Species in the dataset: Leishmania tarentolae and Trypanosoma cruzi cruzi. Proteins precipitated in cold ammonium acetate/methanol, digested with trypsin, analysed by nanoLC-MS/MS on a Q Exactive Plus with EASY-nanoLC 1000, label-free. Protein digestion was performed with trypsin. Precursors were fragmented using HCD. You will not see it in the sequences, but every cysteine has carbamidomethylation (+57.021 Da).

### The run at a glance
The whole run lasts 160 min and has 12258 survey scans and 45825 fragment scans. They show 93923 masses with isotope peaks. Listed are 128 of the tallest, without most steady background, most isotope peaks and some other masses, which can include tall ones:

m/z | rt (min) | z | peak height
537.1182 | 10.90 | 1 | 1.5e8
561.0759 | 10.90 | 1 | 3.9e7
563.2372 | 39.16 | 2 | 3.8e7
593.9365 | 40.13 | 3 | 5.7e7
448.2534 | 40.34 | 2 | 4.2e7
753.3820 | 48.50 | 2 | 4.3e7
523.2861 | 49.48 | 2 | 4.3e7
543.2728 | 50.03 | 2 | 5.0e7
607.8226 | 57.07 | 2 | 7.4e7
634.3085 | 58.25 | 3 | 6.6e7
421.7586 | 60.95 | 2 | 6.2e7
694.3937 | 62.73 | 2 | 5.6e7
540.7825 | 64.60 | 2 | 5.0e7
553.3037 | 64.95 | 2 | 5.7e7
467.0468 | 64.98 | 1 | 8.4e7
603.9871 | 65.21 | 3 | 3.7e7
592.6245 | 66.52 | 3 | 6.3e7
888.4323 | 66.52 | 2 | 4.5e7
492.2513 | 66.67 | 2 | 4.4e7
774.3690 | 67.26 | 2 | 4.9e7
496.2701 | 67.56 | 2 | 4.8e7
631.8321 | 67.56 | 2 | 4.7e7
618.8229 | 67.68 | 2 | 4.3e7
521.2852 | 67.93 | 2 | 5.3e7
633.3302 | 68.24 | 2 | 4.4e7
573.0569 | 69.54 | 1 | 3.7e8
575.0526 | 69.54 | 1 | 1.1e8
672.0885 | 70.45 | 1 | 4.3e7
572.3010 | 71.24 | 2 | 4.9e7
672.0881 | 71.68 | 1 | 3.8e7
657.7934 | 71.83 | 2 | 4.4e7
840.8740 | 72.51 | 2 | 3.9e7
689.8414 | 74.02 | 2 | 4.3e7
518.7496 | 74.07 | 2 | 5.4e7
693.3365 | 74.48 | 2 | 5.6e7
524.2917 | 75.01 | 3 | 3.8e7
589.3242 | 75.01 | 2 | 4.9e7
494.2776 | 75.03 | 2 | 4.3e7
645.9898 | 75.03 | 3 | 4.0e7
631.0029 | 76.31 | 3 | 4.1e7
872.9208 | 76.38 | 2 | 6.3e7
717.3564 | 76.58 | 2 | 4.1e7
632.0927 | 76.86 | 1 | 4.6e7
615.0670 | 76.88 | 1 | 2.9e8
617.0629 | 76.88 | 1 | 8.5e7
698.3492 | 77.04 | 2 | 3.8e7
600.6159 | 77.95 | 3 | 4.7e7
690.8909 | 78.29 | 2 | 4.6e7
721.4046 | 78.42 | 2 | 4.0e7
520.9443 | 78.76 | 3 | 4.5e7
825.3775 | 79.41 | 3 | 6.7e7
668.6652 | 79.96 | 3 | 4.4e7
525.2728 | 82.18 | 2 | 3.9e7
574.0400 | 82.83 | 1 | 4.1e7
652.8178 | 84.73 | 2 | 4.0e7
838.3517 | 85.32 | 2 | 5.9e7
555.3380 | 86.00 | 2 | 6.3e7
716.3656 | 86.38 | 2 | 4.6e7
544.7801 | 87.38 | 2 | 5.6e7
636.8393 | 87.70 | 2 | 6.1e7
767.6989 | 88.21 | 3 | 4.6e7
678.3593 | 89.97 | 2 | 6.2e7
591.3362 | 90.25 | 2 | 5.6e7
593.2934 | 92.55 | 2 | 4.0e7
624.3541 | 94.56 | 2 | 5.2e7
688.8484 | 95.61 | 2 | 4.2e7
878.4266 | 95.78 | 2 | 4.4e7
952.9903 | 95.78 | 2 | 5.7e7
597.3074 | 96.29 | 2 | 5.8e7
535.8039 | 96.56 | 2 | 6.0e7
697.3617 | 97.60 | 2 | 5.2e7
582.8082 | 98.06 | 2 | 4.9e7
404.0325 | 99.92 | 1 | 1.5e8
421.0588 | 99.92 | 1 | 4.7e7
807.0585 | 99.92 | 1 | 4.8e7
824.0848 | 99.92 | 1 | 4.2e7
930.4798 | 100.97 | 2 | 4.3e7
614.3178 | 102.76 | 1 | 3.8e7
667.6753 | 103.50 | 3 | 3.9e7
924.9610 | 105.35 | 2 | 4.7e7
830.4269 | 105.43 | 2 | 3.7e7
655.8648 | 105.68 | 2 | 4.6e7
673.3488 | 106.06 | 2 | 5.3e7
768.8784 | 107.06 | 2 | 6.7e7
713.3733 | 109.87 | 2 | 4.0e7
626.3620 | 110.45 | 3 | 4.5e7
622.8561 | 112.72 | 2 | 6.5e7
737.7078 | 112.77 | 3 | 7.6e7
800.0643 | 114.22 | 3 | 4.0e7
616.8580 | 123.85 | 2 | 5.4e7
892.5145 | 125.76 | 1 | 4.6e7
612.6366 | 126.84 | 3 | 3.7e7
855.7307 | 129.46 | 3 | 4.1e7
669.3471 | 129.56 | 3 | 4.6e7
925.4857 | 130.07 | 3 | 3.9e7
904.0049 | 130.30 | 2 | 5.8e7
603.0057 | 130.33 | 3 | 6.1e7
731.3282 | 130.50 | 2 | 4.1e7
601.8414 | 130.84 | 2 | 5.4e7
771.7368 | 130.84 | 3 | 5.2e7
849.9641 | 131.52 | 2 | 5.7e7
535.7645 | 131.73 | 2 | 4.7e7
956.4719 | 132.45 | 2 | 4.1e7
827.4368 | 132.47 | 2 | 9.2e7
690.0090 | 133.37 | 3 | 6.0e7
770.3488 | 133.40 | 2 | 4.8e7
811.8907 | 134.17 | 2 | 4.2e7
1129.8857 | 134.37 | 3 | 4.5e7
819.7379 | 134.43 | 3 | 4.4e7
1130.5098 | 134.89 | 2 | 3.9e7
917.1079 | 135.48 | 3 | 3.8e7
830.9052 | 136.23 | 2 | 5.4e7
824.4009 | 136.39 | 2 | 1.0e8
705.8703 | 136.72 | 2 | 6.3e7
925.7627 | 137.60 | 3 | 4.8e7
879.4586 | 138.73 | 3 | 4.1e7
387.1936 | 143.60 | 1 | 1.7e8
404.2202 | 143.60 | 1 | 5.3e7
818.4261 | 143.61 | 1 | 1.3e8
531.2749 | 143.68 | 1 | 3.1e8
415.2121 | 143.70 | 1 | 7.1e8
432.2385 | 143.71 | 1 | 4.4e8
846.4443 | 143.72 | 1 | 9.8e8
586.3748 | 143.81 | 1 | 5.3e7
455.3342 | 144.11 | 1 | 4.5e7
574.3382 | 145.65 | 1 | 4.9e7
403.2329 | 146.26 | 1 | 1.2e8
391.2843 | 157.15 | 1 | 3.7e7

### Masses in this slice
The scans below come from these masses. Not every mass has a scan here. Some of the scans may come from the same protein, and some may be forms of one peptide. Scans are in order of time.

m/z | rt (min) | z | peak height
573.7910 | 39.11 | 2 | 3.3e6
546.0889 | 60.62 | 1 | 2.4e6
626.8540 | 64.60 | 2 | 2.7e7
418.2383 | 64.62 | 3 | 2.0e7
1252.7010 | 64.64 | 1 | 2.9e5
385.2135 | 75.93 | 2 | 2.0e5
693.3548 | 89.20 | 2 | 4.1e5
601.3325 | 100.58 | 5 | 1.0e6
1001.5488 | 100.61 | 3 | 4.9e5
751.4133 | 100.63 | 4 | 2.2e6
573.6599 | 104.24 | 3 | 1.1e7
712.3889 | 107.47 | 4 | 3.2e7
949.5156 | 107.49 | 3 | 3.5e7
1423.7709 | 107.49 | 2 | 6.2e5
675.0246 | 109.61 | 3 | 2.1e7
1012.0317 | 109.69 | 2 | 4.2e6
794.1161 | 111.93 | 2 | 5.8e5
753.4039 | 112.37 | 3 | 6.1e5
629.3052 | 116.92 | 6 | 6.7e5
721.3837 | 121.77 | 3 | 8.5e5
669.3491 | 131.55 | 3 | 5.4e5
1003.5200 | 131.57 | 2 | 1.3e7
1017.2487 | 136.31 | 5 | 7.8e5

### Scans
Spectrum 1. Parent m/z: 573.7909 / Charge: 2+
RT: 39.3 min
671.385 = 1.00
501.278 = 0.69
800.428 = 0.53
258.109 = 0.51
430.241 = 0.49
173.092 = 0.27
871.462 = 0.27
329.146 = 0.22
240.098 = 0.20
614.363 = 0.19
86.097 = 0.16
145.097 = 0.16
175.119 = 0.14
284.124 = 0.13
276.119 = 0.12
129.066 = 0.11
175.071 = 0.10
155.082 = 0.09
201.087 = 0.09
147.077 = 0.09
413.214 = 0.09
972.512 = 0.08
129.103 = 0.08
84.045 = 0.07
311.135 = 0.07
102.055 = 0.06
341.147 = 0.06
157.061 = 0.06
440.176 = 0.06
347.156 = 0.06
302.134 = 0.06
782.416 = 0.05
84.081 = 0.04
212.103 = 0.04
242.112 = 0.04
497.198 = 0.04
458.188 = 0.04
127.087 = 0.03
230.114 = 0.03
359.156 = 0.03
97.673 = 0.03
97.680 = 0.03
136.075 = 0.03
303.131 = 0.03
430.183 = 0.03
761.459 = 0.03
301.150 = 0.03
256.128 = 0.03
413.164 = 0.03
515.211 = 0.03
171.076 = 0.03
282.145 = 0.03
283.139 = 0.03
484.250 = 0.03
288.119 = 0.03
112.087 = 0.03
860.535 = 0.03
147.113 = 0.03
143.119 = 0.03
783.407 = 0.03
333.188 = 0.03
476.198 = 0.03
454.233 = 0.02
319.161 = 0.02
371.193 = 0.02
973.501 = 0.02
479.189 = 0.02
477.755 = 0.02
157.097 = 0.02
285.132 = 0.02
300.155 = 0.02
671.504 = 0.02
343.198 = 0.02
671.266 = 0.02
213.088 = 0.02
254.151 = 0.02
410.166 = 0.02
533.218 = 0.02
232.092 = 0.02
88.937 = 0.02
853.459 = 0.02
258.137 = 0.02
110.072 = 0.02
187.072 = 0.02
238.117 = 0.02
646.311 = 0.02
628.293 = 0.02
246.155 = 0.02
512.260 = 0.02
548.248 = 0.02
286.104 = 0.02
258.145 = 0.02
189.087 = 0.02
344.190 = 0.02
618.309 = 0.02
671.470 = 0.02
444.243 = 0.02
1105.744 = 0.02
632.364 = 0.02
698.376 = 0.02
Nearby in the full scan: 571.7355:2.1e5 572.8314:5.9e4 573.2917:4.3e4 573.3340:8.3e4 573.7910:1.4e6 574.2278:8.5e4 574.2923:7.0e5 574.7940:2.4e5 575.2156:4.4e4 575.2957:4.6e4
Peaks accounted for:
175.119: y1 +R
246.155: y2 +A
333.188: y3 +S
430.241: y4 +P
501.278: y5 +A
614.363: y6 +I
671.385: y7 +G
800.428: y8 +E
871.462: y9 +A
972.512: y10 +T
175.071: b2 +SS
276.119: b3 +T
347.156: b4 +A
476.198: b5 +E
533.218: b6 +G
646.311: b7 +I
413.214: y4-NH3
484.250: y5-NH3
782.416: y8-H2O
783.407: y8-NH3
853.459: y9-H2O
477.755: y10-H2O^2+
157.061: b2-H2O
258.109: b3-H2O
329.146: b4-H2O
458.188: b5-H2O
515.211: b6-H2O
628.293: b7-H2O
147.077: a2
319.161: a4
618.309: a7
145.097: internal TA-CO
155.082: internal TA-H2O
171.076: internal ST-H2O
173.092: internal TA
187.072: internal EG
189.087: internal ST
201.087: internal AE
238.117: internal APS-H2O
256.128: internal APS
282.145: internal EGI-H2O
284.124: internal TAE-H2O
300.155: internal EGI
302.134: internal TAE
359.156: internal TAEG
371.193: internal AEGI
84.045: E-H2O immonium
86.097: L/I immonium
102.055: E immonium
112.087: R-NH3 immonium
Peptide call: SSTAEGIAPSAR
Posterior probability: 99%
Close rivals: none
From: Ribosomal protein S8 (LtaPh_1808100, A0A640KDX6)

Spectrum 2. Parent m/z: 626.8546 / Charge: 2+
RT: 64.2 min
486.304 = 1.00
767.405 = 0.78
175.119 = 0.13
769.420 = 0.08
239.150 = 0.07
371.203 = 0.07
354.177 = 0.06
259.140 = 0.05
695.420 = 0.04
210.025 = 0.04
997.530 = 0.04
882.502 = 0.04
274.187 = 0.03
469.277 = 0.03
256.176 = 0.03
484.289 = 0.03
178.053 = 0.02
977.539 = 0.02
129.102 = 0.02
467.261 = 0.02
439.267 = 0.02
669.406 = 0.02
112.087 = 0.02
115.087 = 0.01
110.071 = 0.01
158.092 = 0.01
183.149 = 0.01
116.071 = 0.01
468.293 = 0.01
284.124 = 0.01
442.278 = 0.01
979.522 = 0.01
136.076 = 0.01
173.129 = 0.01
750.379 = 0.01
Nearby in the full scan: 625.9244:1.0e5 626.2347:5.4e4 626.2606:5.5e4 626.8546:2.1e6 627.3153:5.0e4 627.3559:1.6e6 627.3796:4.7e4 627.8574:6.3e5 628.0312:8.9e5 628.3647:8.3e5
Peaks accounted for:
175.119: y1 +R
486.304: y4 +PIT
769.420: y7 +PAD
882.502: y8 +L
997.530: y9 +D
256.176: b2 +VR
371.203: b3 +D
484.289: b4 +L
767.405: b7 +PAD
977.539: b9 +PI
158.092: y1-NH3
259.140: y2-NH3
468.293: y4-H2O
469.277: y4-NH3
979.522: y9-H2O
239.150: b2-NH3
354.177: b3-NH3
467.261: b4-NH3
750.379: b7-NH3
284.124: internal PAD
112.087: R-NH3 immonium
Peptide call: VRDLPADPITR
Posterior probability: 99%
Close rivals: none
From: Ribosomal protein S8 (LtaPh_1808100, A0A640KDX6)

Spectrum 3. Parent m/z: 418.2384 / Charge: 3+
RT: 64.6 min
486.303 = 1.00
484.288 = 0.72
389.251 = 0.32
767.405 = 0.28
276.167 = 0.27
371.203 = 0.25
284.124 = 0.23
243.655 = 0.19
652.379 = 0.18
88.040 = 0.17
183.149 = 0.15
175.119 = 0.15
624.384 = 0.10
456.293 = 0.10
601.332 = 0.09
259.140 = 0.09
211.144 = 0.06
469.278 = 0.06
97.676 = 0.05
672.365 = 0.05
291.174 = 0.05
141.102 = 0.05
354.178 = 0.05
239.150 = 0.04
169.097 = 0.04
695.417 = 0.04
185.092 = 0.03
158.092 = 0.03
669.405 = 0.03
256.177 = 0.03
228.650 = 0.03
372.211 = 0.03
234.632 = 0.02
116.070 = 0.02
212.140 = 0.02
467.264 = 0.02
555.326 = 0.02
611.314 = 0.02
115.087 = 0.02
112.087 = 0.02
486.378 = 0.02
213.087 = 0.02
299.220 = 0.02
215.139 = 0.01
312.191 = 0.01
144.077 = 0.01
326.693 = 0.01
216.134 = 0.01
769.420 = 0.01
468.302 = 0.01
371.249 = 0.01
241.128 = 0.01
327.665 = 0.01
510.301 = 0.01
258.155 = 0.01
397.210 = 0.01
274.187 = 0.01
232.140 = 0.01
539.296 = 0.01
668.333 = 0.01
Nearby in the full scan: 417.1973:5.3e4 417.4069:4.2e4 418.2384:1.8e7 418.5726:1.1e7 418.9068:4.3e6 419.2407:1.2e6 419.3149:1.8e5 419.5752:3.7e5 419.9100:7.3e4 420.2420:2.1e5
The same neutral mass as scan 2, at another charge and at about the same time. Recurring here: scan 2's b2, b3, b4, b7, y1, y4 and y7.
Peaks accounted for:
175.119: y1 +R
276.167: y2 +T
389.251: y3 +I
486.303: y4 +P
243.655: y4^2+
601.332: y5 +D
672.365: y6 +A
769.420: y7 +P
256.177: b2 +VR
371.203: b3 +D
484.288: b4 +L
291.174: b5^2+ +P
652.379: b6 +A
326.693: b6^2+
767.405: b7 +D
158.092: y1-NH3
258.155: y2-H2O
259.140: y2-NH3
469.278: y4-NH3
239.150: b2-NH3
354.178: b3-NH3
467.264: b4-NH3
456.293: a4
624.384: a6
141.102: internal PA-CO
169.097: internal PA
183.149: internal LP-CO
185.092: internal DP-CO
211.144: internal LP
213.087: internal DP
215.139: internal IT
284.124: internal PAD
312.191: internal PIT
397.210: internal DLPA
88.040: D immonium
112.087: R-NH3 immonium
Peptide call: VRDLPADPITR
Posterior probability: 99%
Close rivals: none
From: Ribosomal protein S8 (LtaPh_1808100, A0A640KDX6)

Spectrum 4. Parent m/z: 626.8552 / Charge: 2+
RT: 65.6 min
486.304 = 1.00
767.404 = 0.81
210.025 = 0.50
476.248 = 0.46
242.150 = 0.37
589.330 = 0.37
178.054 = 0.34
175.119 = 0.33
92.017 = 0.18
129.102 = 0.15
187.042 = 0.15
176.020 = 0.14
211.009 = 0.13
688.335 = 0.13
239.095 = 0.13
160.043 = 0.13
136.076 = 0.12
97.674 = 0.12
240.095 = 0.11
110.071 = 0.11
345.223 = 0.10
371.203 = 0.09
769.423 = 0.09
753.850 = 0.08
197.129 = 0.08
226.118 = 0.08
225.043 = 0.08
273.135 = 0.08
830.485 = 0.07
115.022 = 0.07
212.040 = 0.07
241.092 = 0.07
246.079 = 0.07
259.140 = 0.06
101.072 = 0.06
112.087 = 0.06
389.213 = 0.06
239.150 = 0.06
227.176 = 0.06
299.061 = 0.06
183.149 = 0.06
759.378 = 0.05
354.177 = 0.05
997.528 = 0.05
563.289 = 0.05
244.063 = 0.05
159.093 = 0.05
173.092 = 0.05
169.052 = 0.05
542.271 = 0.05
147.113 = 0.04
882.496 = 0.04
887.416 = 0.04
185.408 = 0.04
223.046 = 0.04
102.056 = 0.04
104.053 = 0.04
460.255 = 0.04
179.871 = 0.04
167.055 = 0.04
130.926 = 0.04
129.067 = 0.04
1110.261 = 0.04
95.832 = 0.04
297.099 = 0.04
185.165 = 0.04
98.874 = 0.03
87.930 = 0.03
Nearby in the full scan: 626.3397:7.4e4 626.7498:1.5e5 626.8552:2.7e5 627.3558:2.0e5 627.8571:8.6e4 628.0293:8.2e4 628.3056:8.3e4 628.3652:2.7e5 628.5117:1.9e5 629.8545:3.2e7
The same precursor as scan 2. Recurring here: that scan's b3, b7, y1, y4, y7, y8 and y9.
Peaks accounted for:
175.119: y1 +R
486.304: y4 +PIT
769.423: y7 +PAD
882.496: y8 +L
997.528: y9 +D
371.203: b3 +VRD
767.404: b7
259.140: y2-NH3
239.150: b2-NH3
354.177: b3-NH3
112.087: R-NH3 immonium
Peptide call: VRDLPADPITR
Posterior probability: 99%
Close rivals: none
From: Ribosomal protein S8 (LtaPh_1808100, A0A640KDX6)

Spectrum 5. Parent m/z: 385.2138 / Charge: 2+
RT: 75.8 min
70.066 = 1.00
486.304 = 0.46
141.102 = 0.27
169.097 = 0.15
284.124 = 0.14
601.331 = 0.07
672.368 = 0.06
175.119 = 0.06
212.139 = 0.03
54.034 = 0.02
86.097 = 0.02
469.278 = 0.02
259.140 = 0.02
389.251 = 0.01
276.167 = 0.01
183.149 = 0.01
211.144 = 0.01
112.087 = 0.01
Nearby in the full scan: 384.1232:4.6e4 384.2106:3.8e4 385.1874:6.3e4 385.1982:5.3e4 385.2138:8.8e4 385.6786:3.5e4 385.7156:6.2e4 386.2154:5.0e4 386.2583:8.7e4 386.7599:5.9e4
Relative to scan 3, this peptide measures about 483.28 Da lighter. The peaks in common include scan 3's y1, y2, y3, y4, y5 and y6. Moved by the same mass: scan 3's b6 to 169.097 (b2 here), b7 to 284.124 (b3 here).
Peaks accounted for:
175.119: y1 +R
276.167: y2 +T
389.251: y3 +I
486.304: y4 +P
601.331: y5 +D
672.368: y6 +A
169.097: b2 +PA
284.124: b3 +D
259.140: y2-NH3
469.278: y4-NH3
141.102: a2
183.149: internal PI-CO
211.144: internal PI
70.066: P immonium
86.097: L/I immonium
112.087: R-NH3 immonium
Peptide call: PADPITR
Posterior probability: 99%
Close rivals: none
From: Ribosomal protein S8 (LtaPh_1808100, A0A640KDX6)

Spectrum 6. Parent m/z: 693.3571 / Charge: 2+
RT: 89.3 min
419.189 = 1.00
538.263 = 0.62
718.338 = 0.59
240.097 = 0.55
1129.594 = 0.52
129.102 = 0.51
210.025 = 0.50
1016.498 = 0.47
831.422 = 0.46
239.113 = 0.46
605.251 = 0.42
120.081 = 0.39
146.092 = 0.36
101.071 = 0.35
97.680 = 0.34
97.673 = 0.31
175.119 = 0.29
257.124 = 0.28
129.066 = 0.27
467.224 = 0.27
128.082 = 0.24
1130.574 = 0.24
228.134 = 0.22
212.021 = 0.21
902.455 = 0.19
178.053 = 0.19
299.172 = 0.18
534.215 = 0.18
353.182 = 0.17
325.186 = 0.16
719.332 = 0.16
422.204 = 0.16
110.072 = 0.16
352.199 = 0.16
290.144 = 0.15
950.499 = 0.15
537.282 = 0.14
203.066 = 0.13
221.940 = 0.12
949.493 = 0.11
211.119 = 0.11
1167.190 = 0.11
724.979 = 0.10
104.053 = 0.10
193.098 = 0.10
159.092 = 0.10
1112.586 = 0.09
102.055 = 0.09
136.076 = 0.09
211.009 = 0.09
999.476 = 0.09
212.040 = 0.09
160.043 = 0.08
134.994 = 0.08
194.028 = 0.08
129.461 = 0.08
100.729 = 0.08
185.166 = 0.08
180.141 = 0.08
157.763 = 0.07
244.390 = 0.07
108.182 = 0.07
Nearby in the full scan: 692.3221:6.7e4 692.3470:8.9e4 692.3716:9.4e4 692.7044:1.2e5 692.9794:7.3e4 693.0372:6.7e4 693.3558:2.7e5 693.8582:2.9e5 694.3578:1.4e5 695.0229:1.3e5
Peaks accounted for:
290.144: y2 +RD
419.189: y3 +E
534.215: y4 +D
605.251: y5 +A
718.338: y6 +L
831.422: y7 +L
902.455: y8 +A
1016.498: y9 +N
1129.594: y10 +L
257.124: b2 +QQ
999.476: y9-NH3
239.113: b2-H2O
240.097: b2-NH3
352.199: b3-H2O
353.182: b3-NH3
467.224: b4-NH3
537.282: b5-H2O
538.263: b5-NH3
950.499: b9-NH3
101.071: a1
228.134: internal LN
299.172: internal LNA
102.055: E immonium
Peptide call: QQLNALLADERD
Posterior probability: 99%
Close rivals: none
From: Ribosomal protein S8 (LtaPh_1808100, A0A640KDX6)

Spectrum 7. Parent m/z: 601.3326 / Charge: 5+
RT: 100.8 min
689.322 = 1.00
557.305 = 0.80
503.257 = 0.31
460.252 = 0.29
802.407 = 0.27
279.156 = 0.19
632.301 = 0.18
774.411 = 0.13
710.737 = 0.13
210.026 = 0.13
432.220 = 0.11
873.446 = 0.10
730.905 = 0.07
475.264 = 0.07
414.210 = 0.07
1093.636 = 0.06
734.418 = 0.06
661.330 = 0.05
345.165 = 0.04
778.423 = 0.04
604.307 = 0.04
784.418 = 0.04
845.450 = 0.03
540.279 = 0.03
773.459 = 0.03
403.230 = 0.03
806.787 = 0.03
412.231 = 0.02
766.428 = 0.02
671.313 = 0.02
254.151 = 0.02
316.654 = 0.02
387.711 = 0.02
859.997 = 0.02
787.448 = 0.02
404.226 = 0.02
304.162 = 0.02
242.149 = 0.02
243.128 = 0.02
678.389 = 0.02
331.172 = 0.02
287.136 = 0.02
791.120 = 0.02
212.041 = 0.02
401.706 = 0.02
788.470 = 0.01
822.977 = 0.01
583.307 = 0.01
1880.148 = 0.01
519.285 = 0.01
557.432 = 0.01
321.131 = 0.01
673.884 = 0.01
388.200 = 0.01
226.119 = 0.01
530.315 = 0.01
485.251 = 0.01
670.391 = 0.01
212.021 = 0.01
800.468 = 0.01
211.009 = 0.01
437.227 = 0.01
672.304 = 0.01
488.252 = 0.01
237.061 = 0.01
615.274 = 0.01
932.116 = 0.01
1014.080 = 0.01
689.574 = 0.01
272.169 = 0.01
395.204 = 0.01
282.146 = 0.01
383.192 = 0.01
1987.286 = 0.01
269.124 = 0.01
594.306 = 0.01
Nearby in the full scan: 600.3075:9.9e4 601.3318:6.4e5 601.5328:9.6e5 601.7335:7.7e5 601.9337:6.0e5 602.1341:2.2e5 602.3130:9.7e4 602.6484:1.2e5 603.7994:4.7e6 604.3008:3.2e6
Peaks accounted for:
304.162: y2 +ER
403.230: y3 +V
460.252: y4 +G
557.305: y5 +P
279.156: y5^2+
670.391: y6 +L
1093.636: y10
859.997: y15^2+
678.389: y18^3+ +SAR
710.737: y19^3+ +P
734.418: y20^3+ +A
791.120: y22^3+ +GI
331.172: b3 +RSS
432.220: b4 +T
503.257: b5 +A
632.301: b6 +E
316.654: b6^2+
689.322: b7 +G
345.165: b7^2+
802.407: b8 +I
401.706: b8^2+
873.446: b9 +A
437.227: b9^2+
778.423: b22^3+
287.136: y2-NH3
540.279: y5-NH3
766.428: y7-H2O
414.210: b4-H2O
485.251: b5-H2O
243.128: b5-H2O^2+
615.274: b6-NH3
671.313: b7-H2O
404.226: a4
475.264: a5
604.307: a6
661.330: a7
774.411: a8
845.450: a9
226.119: internal PQ
242.149: internal GIA
254.151: internal PGV
383.192: internal PGVE
412.231: internal PSAR
Peptide call: RSSTAEGIAPSARPFPQRPLVNLPGVER
Posterior probability: 99%
Close rivals: none
From: Ribosomal protein S8 (LtaPh_1808100, A0A640KDX6)

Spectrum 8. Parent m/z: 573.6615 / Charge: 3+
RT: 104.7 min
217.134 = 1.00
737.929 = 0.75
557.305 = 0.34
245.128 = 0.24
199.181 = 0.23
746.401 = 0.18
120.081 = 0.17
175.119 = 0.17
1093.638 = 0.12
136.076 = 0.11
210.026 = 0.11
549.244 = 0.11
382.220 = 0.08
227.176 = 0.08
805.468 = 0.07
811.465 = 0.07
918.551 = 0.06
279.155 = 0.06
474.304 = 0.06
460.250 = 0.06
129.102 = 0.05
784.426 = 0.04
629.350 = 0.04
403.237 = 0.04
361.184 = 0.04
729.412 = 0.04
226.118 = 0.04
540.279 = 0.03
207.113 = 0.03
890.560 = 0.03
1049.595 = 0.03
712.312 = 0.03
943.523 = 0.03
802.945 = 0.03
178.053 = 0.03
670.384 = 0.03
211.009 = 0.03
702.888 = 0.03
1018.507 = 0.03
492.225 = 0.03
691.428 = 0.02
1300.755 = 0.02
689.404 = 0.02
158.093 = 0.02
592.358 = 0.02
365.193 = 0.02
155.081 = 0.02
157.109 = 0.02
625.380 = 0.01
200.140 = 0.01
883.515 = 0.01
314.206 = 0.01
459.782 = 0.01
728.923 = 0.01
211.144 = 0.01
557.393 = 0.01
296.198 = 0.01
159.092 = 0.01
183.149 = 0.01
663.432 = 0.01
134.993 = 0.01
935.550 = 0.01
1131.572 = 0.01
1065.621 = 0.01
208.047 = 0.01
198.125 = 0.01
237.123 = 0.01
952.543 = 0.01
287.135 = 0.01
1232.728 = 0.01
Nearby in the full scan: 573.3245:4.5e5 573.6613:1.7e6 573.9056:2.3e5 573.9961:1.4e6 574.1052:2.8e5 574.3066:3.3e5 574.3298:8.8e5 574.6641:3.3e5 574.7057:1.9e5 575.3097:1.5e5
Relative to scan 7, this peptide measures about 1283.66 Da lighter. Shared peaks include that scan's y3, y4, y5, y5^2+, y6 and y10.
Peaks accounted for:
175.119: y1 +R
403.237: y3 +VE
460.250: y4 +G
557.305: y5 +P
279.155: y5^2+
670.384: y6 +L
784.426: y7 +N
883.515: y8 +V
1093.638: y10 +PL
625.380: y11^2+ +R
689.404: y12^2+ +Q
737.929: y13^2+ +P
811.465: y14^2+ +F
245.128: b2 +PF
935.550: b8
1049.595: b9 +N
157.109: y1-H2O
158.093: y1-NH3
287.135: y2-NH3
540.279: y5-NH3
1232.728: y11-NH3
728.923: y13-H2O^2+
729.412: y13-NH3^2+
802.945: y14-NH3^2+
217.134: a2
155.081: internal PG
183.149: internal PL-CO
198.125: internal PQ-CO
211.144: internal PL
226.118: internal PQ
382.220: internal PQR
592.358: internal PQRPL
691.428: internal PQRPLV
120.081: F immonium
Peptide call: PFPQRPLVNLPGVER
Posterior probability: 99%
Close rivals: none
From: Ribosomal protein S8 (LtaPh_1808100, A0A640KDX6)

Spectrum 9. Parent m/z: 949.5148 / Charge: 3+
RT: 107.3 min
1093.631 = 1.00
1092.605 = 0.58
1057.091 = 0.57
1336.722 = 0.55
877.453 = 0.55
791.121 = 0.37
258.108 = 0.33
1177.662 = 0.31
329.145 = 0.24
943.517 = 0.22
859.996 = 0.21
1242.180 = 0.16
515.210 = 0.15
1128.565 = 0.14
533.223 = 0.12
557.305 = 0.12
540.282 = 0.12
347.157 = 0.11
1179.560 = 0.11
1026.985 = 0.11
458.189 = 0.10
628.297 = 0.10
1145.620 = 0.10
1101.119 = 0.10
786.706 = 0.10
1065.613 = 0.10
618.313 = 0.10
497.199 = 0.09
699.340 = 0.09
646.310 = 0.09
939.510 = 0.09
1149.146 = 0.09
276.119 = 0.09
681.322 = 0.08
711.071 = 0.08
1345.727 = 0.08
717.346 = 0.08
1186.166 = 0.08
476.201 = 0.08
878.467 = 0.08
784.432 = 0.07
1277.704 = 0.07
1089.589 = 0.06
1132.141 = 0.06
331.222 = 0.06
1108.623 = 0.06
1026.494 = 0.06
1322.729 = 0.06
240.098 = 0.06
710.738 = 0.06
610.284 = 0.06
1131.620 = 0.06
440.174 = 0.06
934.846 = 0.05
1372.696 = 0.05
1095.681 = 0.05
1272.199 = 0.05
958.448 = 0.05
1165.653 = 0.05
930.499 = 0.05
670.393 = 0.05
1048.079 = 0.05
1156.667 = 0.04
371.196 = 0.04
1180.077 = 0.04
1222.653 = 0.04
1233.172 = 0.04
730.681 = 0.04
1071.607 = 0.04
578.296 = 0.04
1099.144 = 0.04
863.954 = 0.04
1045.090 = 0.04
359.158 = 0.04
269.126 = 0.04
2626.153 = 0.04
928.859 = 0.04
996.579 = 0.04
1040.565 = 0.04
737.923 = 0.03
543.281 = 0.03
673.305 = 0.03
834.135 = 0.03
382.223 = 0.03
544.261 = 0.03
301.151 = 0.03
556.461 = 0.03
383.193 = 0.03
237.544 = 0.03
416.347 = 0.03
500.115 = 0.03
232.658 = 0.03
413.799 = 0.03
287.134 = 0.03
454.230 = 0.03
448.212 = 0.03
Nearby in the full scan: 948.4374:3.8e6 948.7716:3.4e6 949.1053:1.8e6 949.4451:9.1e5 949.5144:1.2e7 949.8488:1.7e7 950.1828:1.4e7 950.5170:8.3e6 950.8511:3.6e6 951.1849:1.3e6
Relative to scan 7, the neutral mass is about 156.10 Da lighter. The peaks in common include scan 7's y5, y6, y10 and y15^2+. Shifted by that mass: scan 7's b4 to 276.119 (b3 here), b5 to 347.157 (b4 here), b6 to 476.201 (b5 here), b7 to 533.223 (b6 here), b8 to 646.310 (b7 here).
Peaks accounted for:
557.305: y5
670.393: y6 +L
784.432: y7 +N
996.579: y9 +LV
1093.631: y10 +P
737.923: y13^2+ +PQR
859.996: y15^2+ +PF
1065.613: y19^2+
1101.119: y20^2+ +A
1186.166: y22^2+ +GI
276.119: b3 +SST
347.157: b4 +A
476.201: b5 +E
533.223: b6 +G
646.310: b7 +I
717.346: b8 +A
1128.565: b12
1372.696: b14 +PF
877.453: b17^2+ +PQR
1145.620: b22^2+
1222.653: b24^2+ +PG
1272.199: b25^2+ +V
1336.722: b26^2+ +E
287.134: y2-NH3
540.282: y5-NH3
1057.091: y19-NH3^2+
1092.605: y20-NH3^2+
1149.146: y21-NH3^2+
1177.662: y22-NH3^2+
1242.180: y23-NH3^2+
1277.704: y24-NH3^2+
258.108: b3-H2O
329.145: b4-H2O
458.189: b5-H2O
515.210: b6-H2O
628.297: b7-H2O
699.340: b8-H2O
618.313: a7
943.517: prec-H2O^3+
359.158: internal TAEG
371.196: internal AEGI
382.223: internal PQR
383.193: internal PGVE
Peptide call: SSTAEGIAPSARPFPQRPLVNLPGVER
Posterior probability: 99%
Close rivals: none
From: Ribosomal protein S8 (LtaPh_1808100, A0A640KDX6)

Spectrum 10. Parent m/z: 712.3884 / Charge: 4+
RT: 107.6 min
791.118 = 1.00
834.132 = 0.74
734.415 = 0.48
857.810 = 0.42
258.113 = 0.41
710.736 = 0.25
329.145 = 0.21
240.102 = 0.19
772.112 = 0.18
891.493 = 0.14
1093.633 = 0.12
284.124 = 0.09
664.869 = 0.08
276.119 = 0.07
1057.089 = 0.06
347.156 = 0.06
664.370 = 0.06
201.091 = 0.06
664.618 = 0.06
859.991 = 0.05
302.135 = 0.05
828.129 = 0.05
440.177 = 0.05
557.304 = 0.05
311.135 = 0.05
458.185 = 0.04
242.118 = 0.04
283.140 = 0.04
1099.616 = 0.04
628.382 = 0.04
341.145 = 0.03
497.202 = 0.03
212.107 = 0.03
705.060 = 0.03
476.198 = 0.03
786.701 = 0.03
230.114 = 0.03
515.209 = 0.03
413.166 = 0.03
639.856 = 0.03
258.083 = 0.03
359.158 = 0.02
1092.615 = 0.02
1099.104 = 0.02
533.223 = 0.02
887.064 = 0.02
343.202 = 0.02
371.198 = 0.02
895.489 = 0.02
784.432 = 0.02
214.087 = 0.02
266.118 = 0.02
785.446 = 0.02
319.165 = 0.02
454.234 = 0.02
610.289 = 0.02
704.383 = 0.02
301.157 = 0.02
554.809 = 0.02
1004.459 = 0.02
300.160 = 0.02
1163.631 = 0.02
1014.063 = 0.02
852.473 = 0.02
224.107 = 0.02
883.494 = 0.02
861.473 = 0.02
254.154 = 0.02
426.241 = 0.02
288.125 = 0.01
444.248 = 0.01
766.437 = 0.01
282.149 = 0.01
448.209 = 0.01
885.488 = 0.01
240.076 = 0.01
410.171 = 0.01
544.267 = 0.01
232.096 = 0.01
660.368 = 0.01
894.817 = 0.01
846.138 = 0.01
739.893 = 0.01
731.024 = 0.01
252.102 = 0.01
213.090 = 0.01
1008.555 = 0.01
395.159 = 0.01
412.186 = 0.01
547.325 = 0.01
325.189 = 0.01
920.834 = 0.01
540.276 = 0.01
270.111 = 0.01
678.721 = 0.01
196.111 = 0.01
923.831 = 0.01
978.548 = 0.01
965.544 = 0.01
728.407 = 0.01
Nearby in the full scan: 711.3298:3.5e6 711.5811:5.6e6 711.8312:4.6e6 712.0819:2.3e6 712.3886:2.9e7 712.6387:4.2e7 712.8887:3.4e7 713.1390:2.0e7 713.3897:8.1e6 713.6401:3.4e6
The same neutral mass as scan 9, in a different charge state and at about the same time. Recurring here: scan 9's b3, b4, b5, b6, y5, y7, y10 and y15^2+.
Peaks accounted for:
557.304: y5
784.432: y7 +NL
883.494: y8 +V
1093.633: y10 +PL
547.325: y10^2+
859.991: y15^2+
710.736: y19^3+
734.415: y20^3+ +A
772.112: y21^3+ +I
791.118: y22^3+ +G
834.132: y23^3+ +E
857.810: y24^3+ +A
276.119: b3 +SST
347.156: b4 +A
476.198: b5 +E
533.223: b6 +G
540.276: y5-NH3
1008.555: y18-NH3^2+
1057.089: y19-NH3^2+
1092.615: y20-NH3^2+
329.145: b4-H2O
458.185: b5-H2O
515.209: b6-H2O
284.124: internal TAE-H2O
302.135: internal TAE
325.189: internal NLP
359.158: internal TAEG
Peptide call: SSTAEGIAPSARPFPQRPLVNLPGVER
Posterior probability: 90%
Close rivals: none
From: Ribosomal protein S8 (LtaPh_1808100, A0A640KDX6)

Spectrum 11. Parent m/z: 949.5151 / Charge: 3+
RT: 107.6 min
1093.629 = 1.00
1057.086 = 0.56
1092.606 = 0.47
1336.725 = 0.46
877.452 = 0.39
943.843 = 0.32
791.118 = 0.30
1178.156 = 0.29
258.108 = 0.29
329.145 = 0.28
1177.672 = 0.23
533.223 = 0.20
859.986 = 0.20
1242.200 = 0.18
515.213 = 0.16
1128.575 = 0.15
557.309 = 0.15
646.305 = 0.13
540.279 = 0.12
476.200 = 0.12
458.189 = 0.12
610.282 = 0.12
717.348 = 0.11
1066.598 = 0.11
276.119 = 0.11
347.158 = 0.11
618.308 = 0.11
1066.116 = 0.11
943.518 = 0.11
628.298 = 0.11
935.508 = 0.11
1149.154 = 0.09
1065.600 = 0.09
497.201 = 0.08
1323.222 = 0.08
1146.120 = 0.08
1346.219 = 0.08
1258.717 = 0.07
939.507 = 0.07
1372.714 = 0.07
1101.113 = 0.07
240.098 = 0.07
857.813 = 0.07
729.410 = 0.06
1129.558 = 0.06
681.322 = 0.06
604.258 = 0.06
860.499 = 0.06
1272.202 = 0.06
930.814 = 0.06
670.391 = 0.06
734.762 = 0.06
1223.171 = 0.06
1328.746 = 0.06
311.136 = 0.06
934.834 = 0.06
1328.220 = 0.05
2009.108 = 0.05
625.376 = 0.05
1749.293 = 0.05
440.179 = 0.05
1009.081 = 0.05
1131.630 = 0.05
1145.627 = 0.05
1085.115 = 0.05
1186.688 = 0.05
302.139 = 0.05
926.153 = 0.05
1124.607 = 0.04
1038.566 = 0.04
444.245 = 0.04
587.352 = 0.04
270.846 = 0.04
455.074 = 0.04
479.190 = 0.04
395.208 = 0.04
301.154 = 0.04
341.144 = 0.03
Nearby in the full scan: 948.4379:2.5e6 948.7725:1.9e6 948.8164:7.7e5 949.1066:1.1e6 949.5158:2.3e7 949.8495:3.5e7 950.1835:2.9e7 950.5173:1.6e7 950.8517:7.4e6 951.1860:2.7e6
The same precursor as scan 9 and at about the same time. Recurring here: that scan's b25^2+, b26^2+, y5, y6, y10, y15^2+, y19^2+ and y20^2+.
Peaks accounted for:
557.309: y5
670.391: y6 +L
1093.629: y10
625.376: y11^2+ +R
859.986: y15^2+
1065.600: y19^2+
1101.113: y20^2+ +A
857.813: y24^3+
276.119: b3 +SST
347.158: b4 +A
476.200: b5 +E
533.223: b6 +G
646.305: b7 +I
717.348: b8 +A
1128.575: b12
1372.714: b14 +PF
877.452: b17^2+ +PQR
1145.627: b22^2+
1272.202: b25^2+ +PGV
1336.725: b26^2+ +E
540.279: y5-NH3
729.410: y13-NH3^2+
1057.086: y19-NH3^2+
1092.606: y20-NH3^2+
1149.154: y21-NH3^2+
1177.672: y22-NH3^2+
1242.200: y23-NH3^2+
258.108: b3-H2O
329.145: b4-H2O
458.189: b5-H2O
515.213: b6-H2O
628.298: b7-H2O
1328.220: b26-NH3^2+
618.308: a7
943.518: prec-H2O^3+
943.843: prec-NH3^3+
302.139: internal TAE
1146.120: b22^2+ 13C
Peptide call: SSTAEGIAPSARPFPQRPLVNLPGVER
Posterior probability: 99%
Close rivals: none
From: Ribosomal protein S8 (LtaPh_1808100, A0A640KDX6)

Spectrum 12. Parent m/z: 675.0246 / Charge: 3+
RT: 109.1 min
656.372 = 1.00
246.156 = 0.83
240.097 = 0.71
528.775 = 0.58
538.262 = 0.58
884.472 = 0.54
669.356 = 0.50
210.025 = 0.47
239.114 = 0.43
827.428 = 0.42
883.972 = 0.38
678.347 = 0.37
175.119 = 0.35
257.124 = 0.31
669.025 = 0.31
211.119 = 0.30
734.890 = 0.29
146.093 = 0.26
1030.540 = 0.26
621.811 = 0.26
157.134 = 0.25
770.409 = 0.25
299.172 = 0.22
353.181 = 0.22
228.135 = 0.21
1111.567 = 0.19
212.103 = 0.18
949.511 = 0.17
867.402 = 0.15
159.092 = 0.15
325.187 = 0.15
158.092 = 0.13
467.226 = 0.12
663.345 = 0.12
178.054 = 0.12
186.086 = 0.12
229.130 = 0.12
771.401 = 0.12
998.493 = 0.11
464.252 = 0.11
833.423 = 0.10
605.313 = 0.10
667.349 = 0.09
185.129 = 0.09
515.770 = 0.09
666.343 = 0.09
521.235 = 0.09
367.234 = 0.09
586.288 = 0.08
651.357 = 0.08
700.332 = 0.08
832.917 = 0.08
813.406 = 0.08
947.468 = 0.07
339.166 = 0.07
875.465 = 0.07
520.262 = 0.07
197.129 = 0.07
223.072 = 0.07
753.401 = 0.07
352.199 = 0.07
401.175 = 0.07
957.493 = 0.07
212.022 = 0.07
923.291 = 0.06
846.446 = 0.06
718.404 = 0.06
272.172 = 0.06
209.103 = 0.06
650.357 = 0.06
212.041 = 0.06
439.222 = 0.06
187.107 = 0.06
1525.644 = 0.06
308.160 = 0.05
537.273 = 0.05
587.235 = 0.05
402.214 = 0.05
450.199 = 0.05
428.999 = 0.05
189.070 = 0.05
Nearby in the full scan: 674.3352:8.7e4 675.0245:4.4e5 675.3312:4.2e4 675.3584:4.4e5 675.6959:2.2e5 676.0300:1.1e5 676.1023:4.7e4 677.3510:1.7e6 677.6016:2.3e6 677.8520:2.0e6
Peaks accounted for:
175.119: y1 +R
246.156: y2 +A
656.372: y6
771.401: y7 +D
464.252: y8^2+ +R
528.775: y9^2+ +E
586.288: y10^2+ +D
621.811: y11^2+ +A
678.347: y12^2+ +L
734.890: y13^2+ +L
770.409: y14^2+ +A
827.428: y15^2+ +N
883.972: y16^2+ +L
257.124: b2 +QQ
158.092: y1-NH3
520.262: y9-NH3^2+
875.465: y16-NH3^2+
239.114: b2-H2O
240.097: b2-NH3
352.199: b3-H2O
353.181: b3-NH3
467.226: b4-NH3
537.273: b5-H2O
538.262: b5-NH3
650.357: b6-H2O
949.511: b9-H2O
229.130: a2
669.025: prec-H2O^3+
157.134: internal AL-CO
185.129: internal AL
186.086: internal NA
228.135: internal LN
299.172: internal LNA
401.175: internal DER
669.356: prec-H2O^3+ 13C
884.472: y16^2+ 13C
Peptide call: QQLNALLADERDPLAEAR
Posterior probability: 99%
Close rivals: none
From: Ribosomal protein S8 (LtaPh_1808100, A0A640KDX6)

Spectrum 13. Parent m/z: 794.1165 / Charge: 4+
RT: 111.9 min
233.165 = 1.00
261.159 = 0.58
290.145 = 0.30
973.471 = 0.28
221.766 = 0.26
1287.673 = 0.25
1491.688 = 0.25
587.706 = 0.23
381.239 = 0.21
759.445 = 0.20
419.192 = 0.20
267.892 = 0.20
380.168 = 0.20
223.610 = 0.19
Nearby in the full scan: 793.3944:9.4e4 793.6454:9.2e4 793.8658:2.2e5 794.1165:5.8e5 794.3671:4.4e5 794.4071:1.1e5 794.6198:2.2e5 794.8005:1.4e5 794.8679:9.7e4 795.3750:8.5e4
Peaks accounted for:
290.145: y2 +DR
419.192: y3 +E
261.159: b2 +LF
973.471: b8
233.165: a2
Peptide call: LFFQHQGDHALYYGTYDEPSRLDEDR at M+1
Posterior probability: 60%
Close rivals: none
From: Ribosomal protein S8 (LtaPh_1808100, A0A640KDX6), if the peptide is right

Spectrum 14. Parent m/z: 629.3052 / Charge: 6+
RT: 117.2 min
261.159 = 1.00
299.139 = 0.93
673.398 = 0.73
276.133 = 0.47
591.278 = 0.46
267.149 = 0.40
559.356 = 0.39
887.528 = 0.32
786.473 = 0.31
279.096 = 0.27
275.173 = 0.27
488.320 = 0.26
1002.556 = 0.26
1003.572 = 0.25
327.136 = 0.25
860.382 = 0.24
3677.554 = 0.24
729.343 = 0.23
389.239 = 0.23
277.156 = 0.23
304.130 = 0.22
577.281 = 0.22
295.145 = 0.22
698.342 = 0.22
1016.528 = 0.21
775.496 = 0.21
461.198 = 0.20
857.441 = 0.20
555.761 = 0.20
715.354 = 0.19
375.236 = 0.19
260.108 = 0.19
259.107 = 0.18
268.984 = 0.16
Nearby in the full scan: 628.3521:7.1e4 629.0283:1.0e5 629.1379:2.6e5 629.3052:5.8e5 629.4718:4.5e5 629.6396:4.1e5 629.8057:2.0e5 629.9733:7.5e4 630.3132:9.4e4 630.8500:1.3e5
Peaks accounted for:
389.239: y3 +LEK
1016.528: y8
857.441: y14^2+
698.342: y17^3+ +TYD
261.159: b2 +LF
555.761: b9^2+
591.278: b10^2+ +A
Peptide call: LFFQHQGDHALYYGTYDEPSRLDEDRVQLEK at M+1
Posterior probability: 90%
Close rivals: none
From: Ribosomal protein S8 (LtaPh_1808100, A0A640KDX6)

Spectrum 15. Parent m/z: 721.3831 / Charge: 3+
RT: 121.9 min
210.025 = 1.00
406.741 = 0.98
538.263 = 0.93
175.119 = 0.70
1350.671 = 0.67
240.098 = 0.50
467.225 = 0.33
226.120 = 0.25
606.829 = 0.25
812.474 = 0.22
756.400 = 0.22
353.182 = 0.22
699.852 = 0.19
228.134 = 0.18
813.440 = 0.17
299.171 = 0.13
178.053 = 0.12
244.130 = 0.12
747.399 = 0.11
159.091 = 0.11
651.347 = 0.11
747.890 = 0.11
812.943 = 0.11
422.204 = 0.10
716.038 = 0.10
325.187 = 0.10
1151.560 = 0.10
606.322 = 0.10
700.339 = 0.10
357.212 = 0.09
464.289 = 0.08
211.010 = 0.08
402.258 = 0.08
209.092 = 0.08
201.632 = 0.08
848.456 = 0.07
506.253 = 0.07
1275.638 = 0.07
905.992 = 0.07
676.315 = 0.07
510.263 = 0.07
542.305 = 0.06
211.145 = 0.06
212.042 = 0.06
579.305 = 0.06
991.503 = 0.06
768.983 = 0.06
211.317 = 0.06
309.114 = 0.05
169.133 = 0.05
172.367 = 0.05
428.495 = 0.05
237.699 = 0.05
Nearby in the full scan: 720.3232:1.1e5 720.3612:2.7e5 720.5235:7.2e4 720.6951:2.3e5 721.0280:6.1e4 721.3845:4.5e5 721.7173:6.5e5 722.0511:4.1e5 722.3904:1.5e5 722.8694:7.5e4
Peaks accounted for:
175.119: y1 +R
402.258: y3 +AR
201.632: y3^2+
812.474: y7
406.741: y7^2+
542.305: y9^2+ +RD
606.829: y10^2+ +E
699.852: y12^2+ +AD
756.400: y13^2+ +L
812.943: y14^2+ +L
848.456: y15^2+ +A
240.098: b2 +(-17.03)-QQ
353.182: b3 +L
467.225: b4 +N
538.263: b5 +A
651.347: b6 +L
1350.671: b12
747.890: y13-NH3^2+
747.399: b7-NH3
325.187: a3
211.145: internal PL
228.134: internal LN
299.171: internal LNA
813.440: y14^2+ 13C
Peptide call: (-17.03)-QQLNALLADERDPLAEARR
Posterior probability: 99%
Close rivals: none
From: Ribosomal protein S8 (LtaPh_1808100, A0A640KDX6)

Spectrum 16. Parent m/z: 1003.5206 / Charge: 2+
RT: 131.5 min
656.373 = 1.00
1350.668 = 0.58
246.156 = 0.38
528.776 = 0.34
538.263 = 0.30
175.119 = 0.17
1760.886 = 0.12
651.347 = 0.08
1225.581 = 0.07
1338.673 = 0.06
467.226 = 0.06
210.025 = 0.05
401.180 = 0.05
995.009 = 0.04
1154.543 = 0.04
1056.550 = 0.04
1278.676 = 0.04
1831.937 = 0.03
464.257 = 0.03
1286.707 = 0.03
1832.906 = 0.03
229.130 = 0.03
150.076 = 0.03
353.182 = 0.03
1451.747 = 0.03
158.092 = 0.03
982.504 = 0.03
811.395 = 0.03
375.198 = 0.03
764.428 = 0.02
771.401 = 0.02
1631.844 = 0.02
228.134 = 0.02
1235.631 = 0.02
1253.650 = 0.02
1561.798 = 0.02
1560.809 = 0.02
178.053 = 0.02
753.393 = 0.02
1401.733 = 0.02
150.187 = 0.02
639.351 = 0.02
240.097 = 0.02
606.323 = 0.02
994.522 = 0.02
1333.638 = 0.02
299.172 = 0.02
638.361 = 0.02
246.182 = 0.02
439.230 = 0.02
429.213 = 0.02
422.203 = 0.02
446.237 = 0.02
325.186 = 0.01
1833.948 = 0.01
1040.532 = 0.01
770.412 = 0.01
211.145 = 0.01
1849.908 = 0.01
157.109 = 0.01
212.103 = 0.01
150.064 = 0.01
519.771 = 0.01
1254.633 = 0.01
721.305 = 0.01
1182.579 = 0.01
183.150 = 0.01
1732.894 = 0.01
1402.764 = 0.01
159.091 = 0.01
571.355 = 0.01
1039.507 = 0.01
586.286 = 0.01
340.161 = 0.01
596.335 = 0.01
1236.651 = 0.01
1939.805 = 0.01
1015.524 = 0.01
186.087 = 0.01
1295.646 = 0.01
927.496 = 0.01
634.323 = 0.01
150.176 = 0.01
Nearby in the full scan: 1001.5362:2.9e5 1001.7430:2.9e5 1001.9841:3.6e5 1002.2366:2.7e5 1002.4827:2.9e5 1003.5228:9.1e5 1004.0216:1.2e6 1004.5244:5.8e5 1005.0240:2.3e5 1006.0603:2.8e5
Relative to scan 12, the neutral mass is about 17.03 Da lighter. The peaks in common include scan 12's y1, y2, y6, y7, y9^2+, y10^2+ and y14^2+. Moved by the same mass: that scan's b2 to 240.097.
Peaks accounted for:
175.119: y1 +R
246.156: y2 +A
375.198: y3 +E
446.237: y4 +A
656.373: y6 +PL
771.401: y7 +D
927.496: y8 +R
1056.550: y9 +E
528.776: y9^2+
586.286: y10^2+ +D
770.412: y14^2+
240.097: b2 +(-17.03)-QQ
353.182: b3 +L
467.226: b4 +N
538.263: b5 +A
651.347: b6 +L
764.428: b7 +L
1235.631: b11
1350.668: b12 +D
1560.809: b14 +PL
1631.844: b15 +A
1760.886: b16 +E
1831.937: b17 +A
157.109: y1-H2O
158.092: y1-NH3
229.130: y2-NH3
429.213: y4-NH3
638.361: y6-H2O
639.351: y6-NH3
753.393: y7-H2O
1039.507: y9-NH3
519.771: y9-H2O^2+
1154.543: y10-NH3
1225.581: y11-NH3
1338.673: y12-NH3
1451.747: y13-NH3
634.323: b6-NH3
1333.638: b12-NH3
212.103: a2
325.186: a3
439.230: a4
1732.894: a16
994.522: prec-H2O^2+
995.009: prec-NH3^2+
183.150: internal PL-CO
186.087: internal NA
211.145: internal PL
228.134: internal LN
299.172: internal LNA
401.180: internal DER
Peptide call: (-17.03)-QQLNALLADERDPLAEAR
Posterior probability: 99%
Close rivals: none
From: Ribosomal protein S8 (LtaPh_1808100, A0A640KDX6)

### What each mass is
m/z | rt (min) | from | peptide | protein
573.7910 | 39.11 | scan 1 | SSTAEGIAPSAR | Ribosomal protein S8 (A0A640KDX6)
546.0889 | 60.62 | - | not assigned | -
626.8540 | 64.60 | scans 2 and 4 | VRDLPADPITR | Ribosomal protein S8 (A0A640KDX6)
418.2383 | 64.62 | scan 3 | VRDLPADPITR | Ribosomal protein S8 (A0A640KDX6)
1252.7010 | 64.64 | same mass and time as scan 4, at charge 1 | VRDLPADPITR | Ribosomal protein S8 (A0A640KDX6)
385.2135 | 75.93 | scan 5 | PADPITR | Ribosomal protein S8 (A0A640KDX6)
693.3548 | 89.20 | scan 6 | QQLNALLADERD | Ribosomal protein S8 (A0A640KDX6)
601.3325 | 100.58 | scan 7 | RSSTAEGIAPSARPFPQRPLVNLPGVER | Ribosomal protein S8 (A0A640KDX6)
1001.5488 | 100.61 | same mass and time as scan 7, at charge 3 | RSSTAEGIAPSARPFPQRPLVNLPGVER | Ribosomal protein S8 (A0A640KDX6)
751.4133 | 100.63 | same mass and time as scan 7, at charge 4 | RSSTAEGIAPSARPFPQRPLVNLPGVER | Ribosomal protein S8 (A0A640KDX6)
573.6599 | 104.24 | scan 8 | PFPQRPLVNLPGVER | Ribosomal protein S8 (A0A640KDX6)
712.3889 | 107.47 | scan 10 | SSTAEGIAPSARPFPQRPLVNLPGVER | Ribosomal protein S8 (A0A640KDX6)
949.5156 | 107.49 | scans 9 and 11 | SSTAEGIAPSARPFPQRPLVNLPGVER | Ribosomal protein S8 (A0A640KDX6)
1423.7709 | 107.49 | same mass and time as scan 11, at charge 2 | SSTAEGIAPSARPFPQRPLVNLPGVER | Ribosomal protein S8 (A0A640KDX6)
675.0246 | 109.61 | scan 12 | QQLNALLADERDPLAEAR | Ribosomal protein S8 (A0A640KDX6)
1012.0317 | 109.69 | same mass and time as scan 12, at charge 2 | QQLNALLADERDPLAEAR | Ribosomal protein S8 (A0A640KDX6)
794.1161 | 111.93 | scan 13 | LFFQHQGDHALYYGTYDEPSRLDEDR at M+1 (uncertain) | Ribosomal protein S8 (A0A640KDX6), if the peptide is right
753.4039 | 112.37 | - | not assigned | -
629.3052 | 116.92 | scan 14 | LFFQHQGDHALYYGTYDEPSRLDEDRVQLEK at M+1 | Ribosomal protein S8 (A0A640KDX6)
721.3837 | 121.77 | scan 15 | (-17.03)-QQLNALLADERDPLAEARR | Ribosomal protein S8 (A0A640KDX6)
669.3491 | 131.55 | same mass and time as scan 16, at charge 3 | (-17.03)-QQLNALLADERDPLAEAR | Ribosomal protein S8 (A0A640KDX6)
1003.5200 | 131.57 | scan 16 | (-17.03)-QQLNALLADERDPLAEAR | Ribosomal protein S8 (A0A640KDX6)
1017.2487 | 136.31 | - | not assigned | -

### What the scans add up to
- Scans 1, 2, 3, 4, 5, 6, 7, 8, 9, 10, 11, 12, 14, 15 and 16: 10 peptides of Ribosomal protein S8 (LtaPh_1808100, A0A640KDX6). These scans cover residues 73-161 of its 305 residues. Scan 13 may belong here too.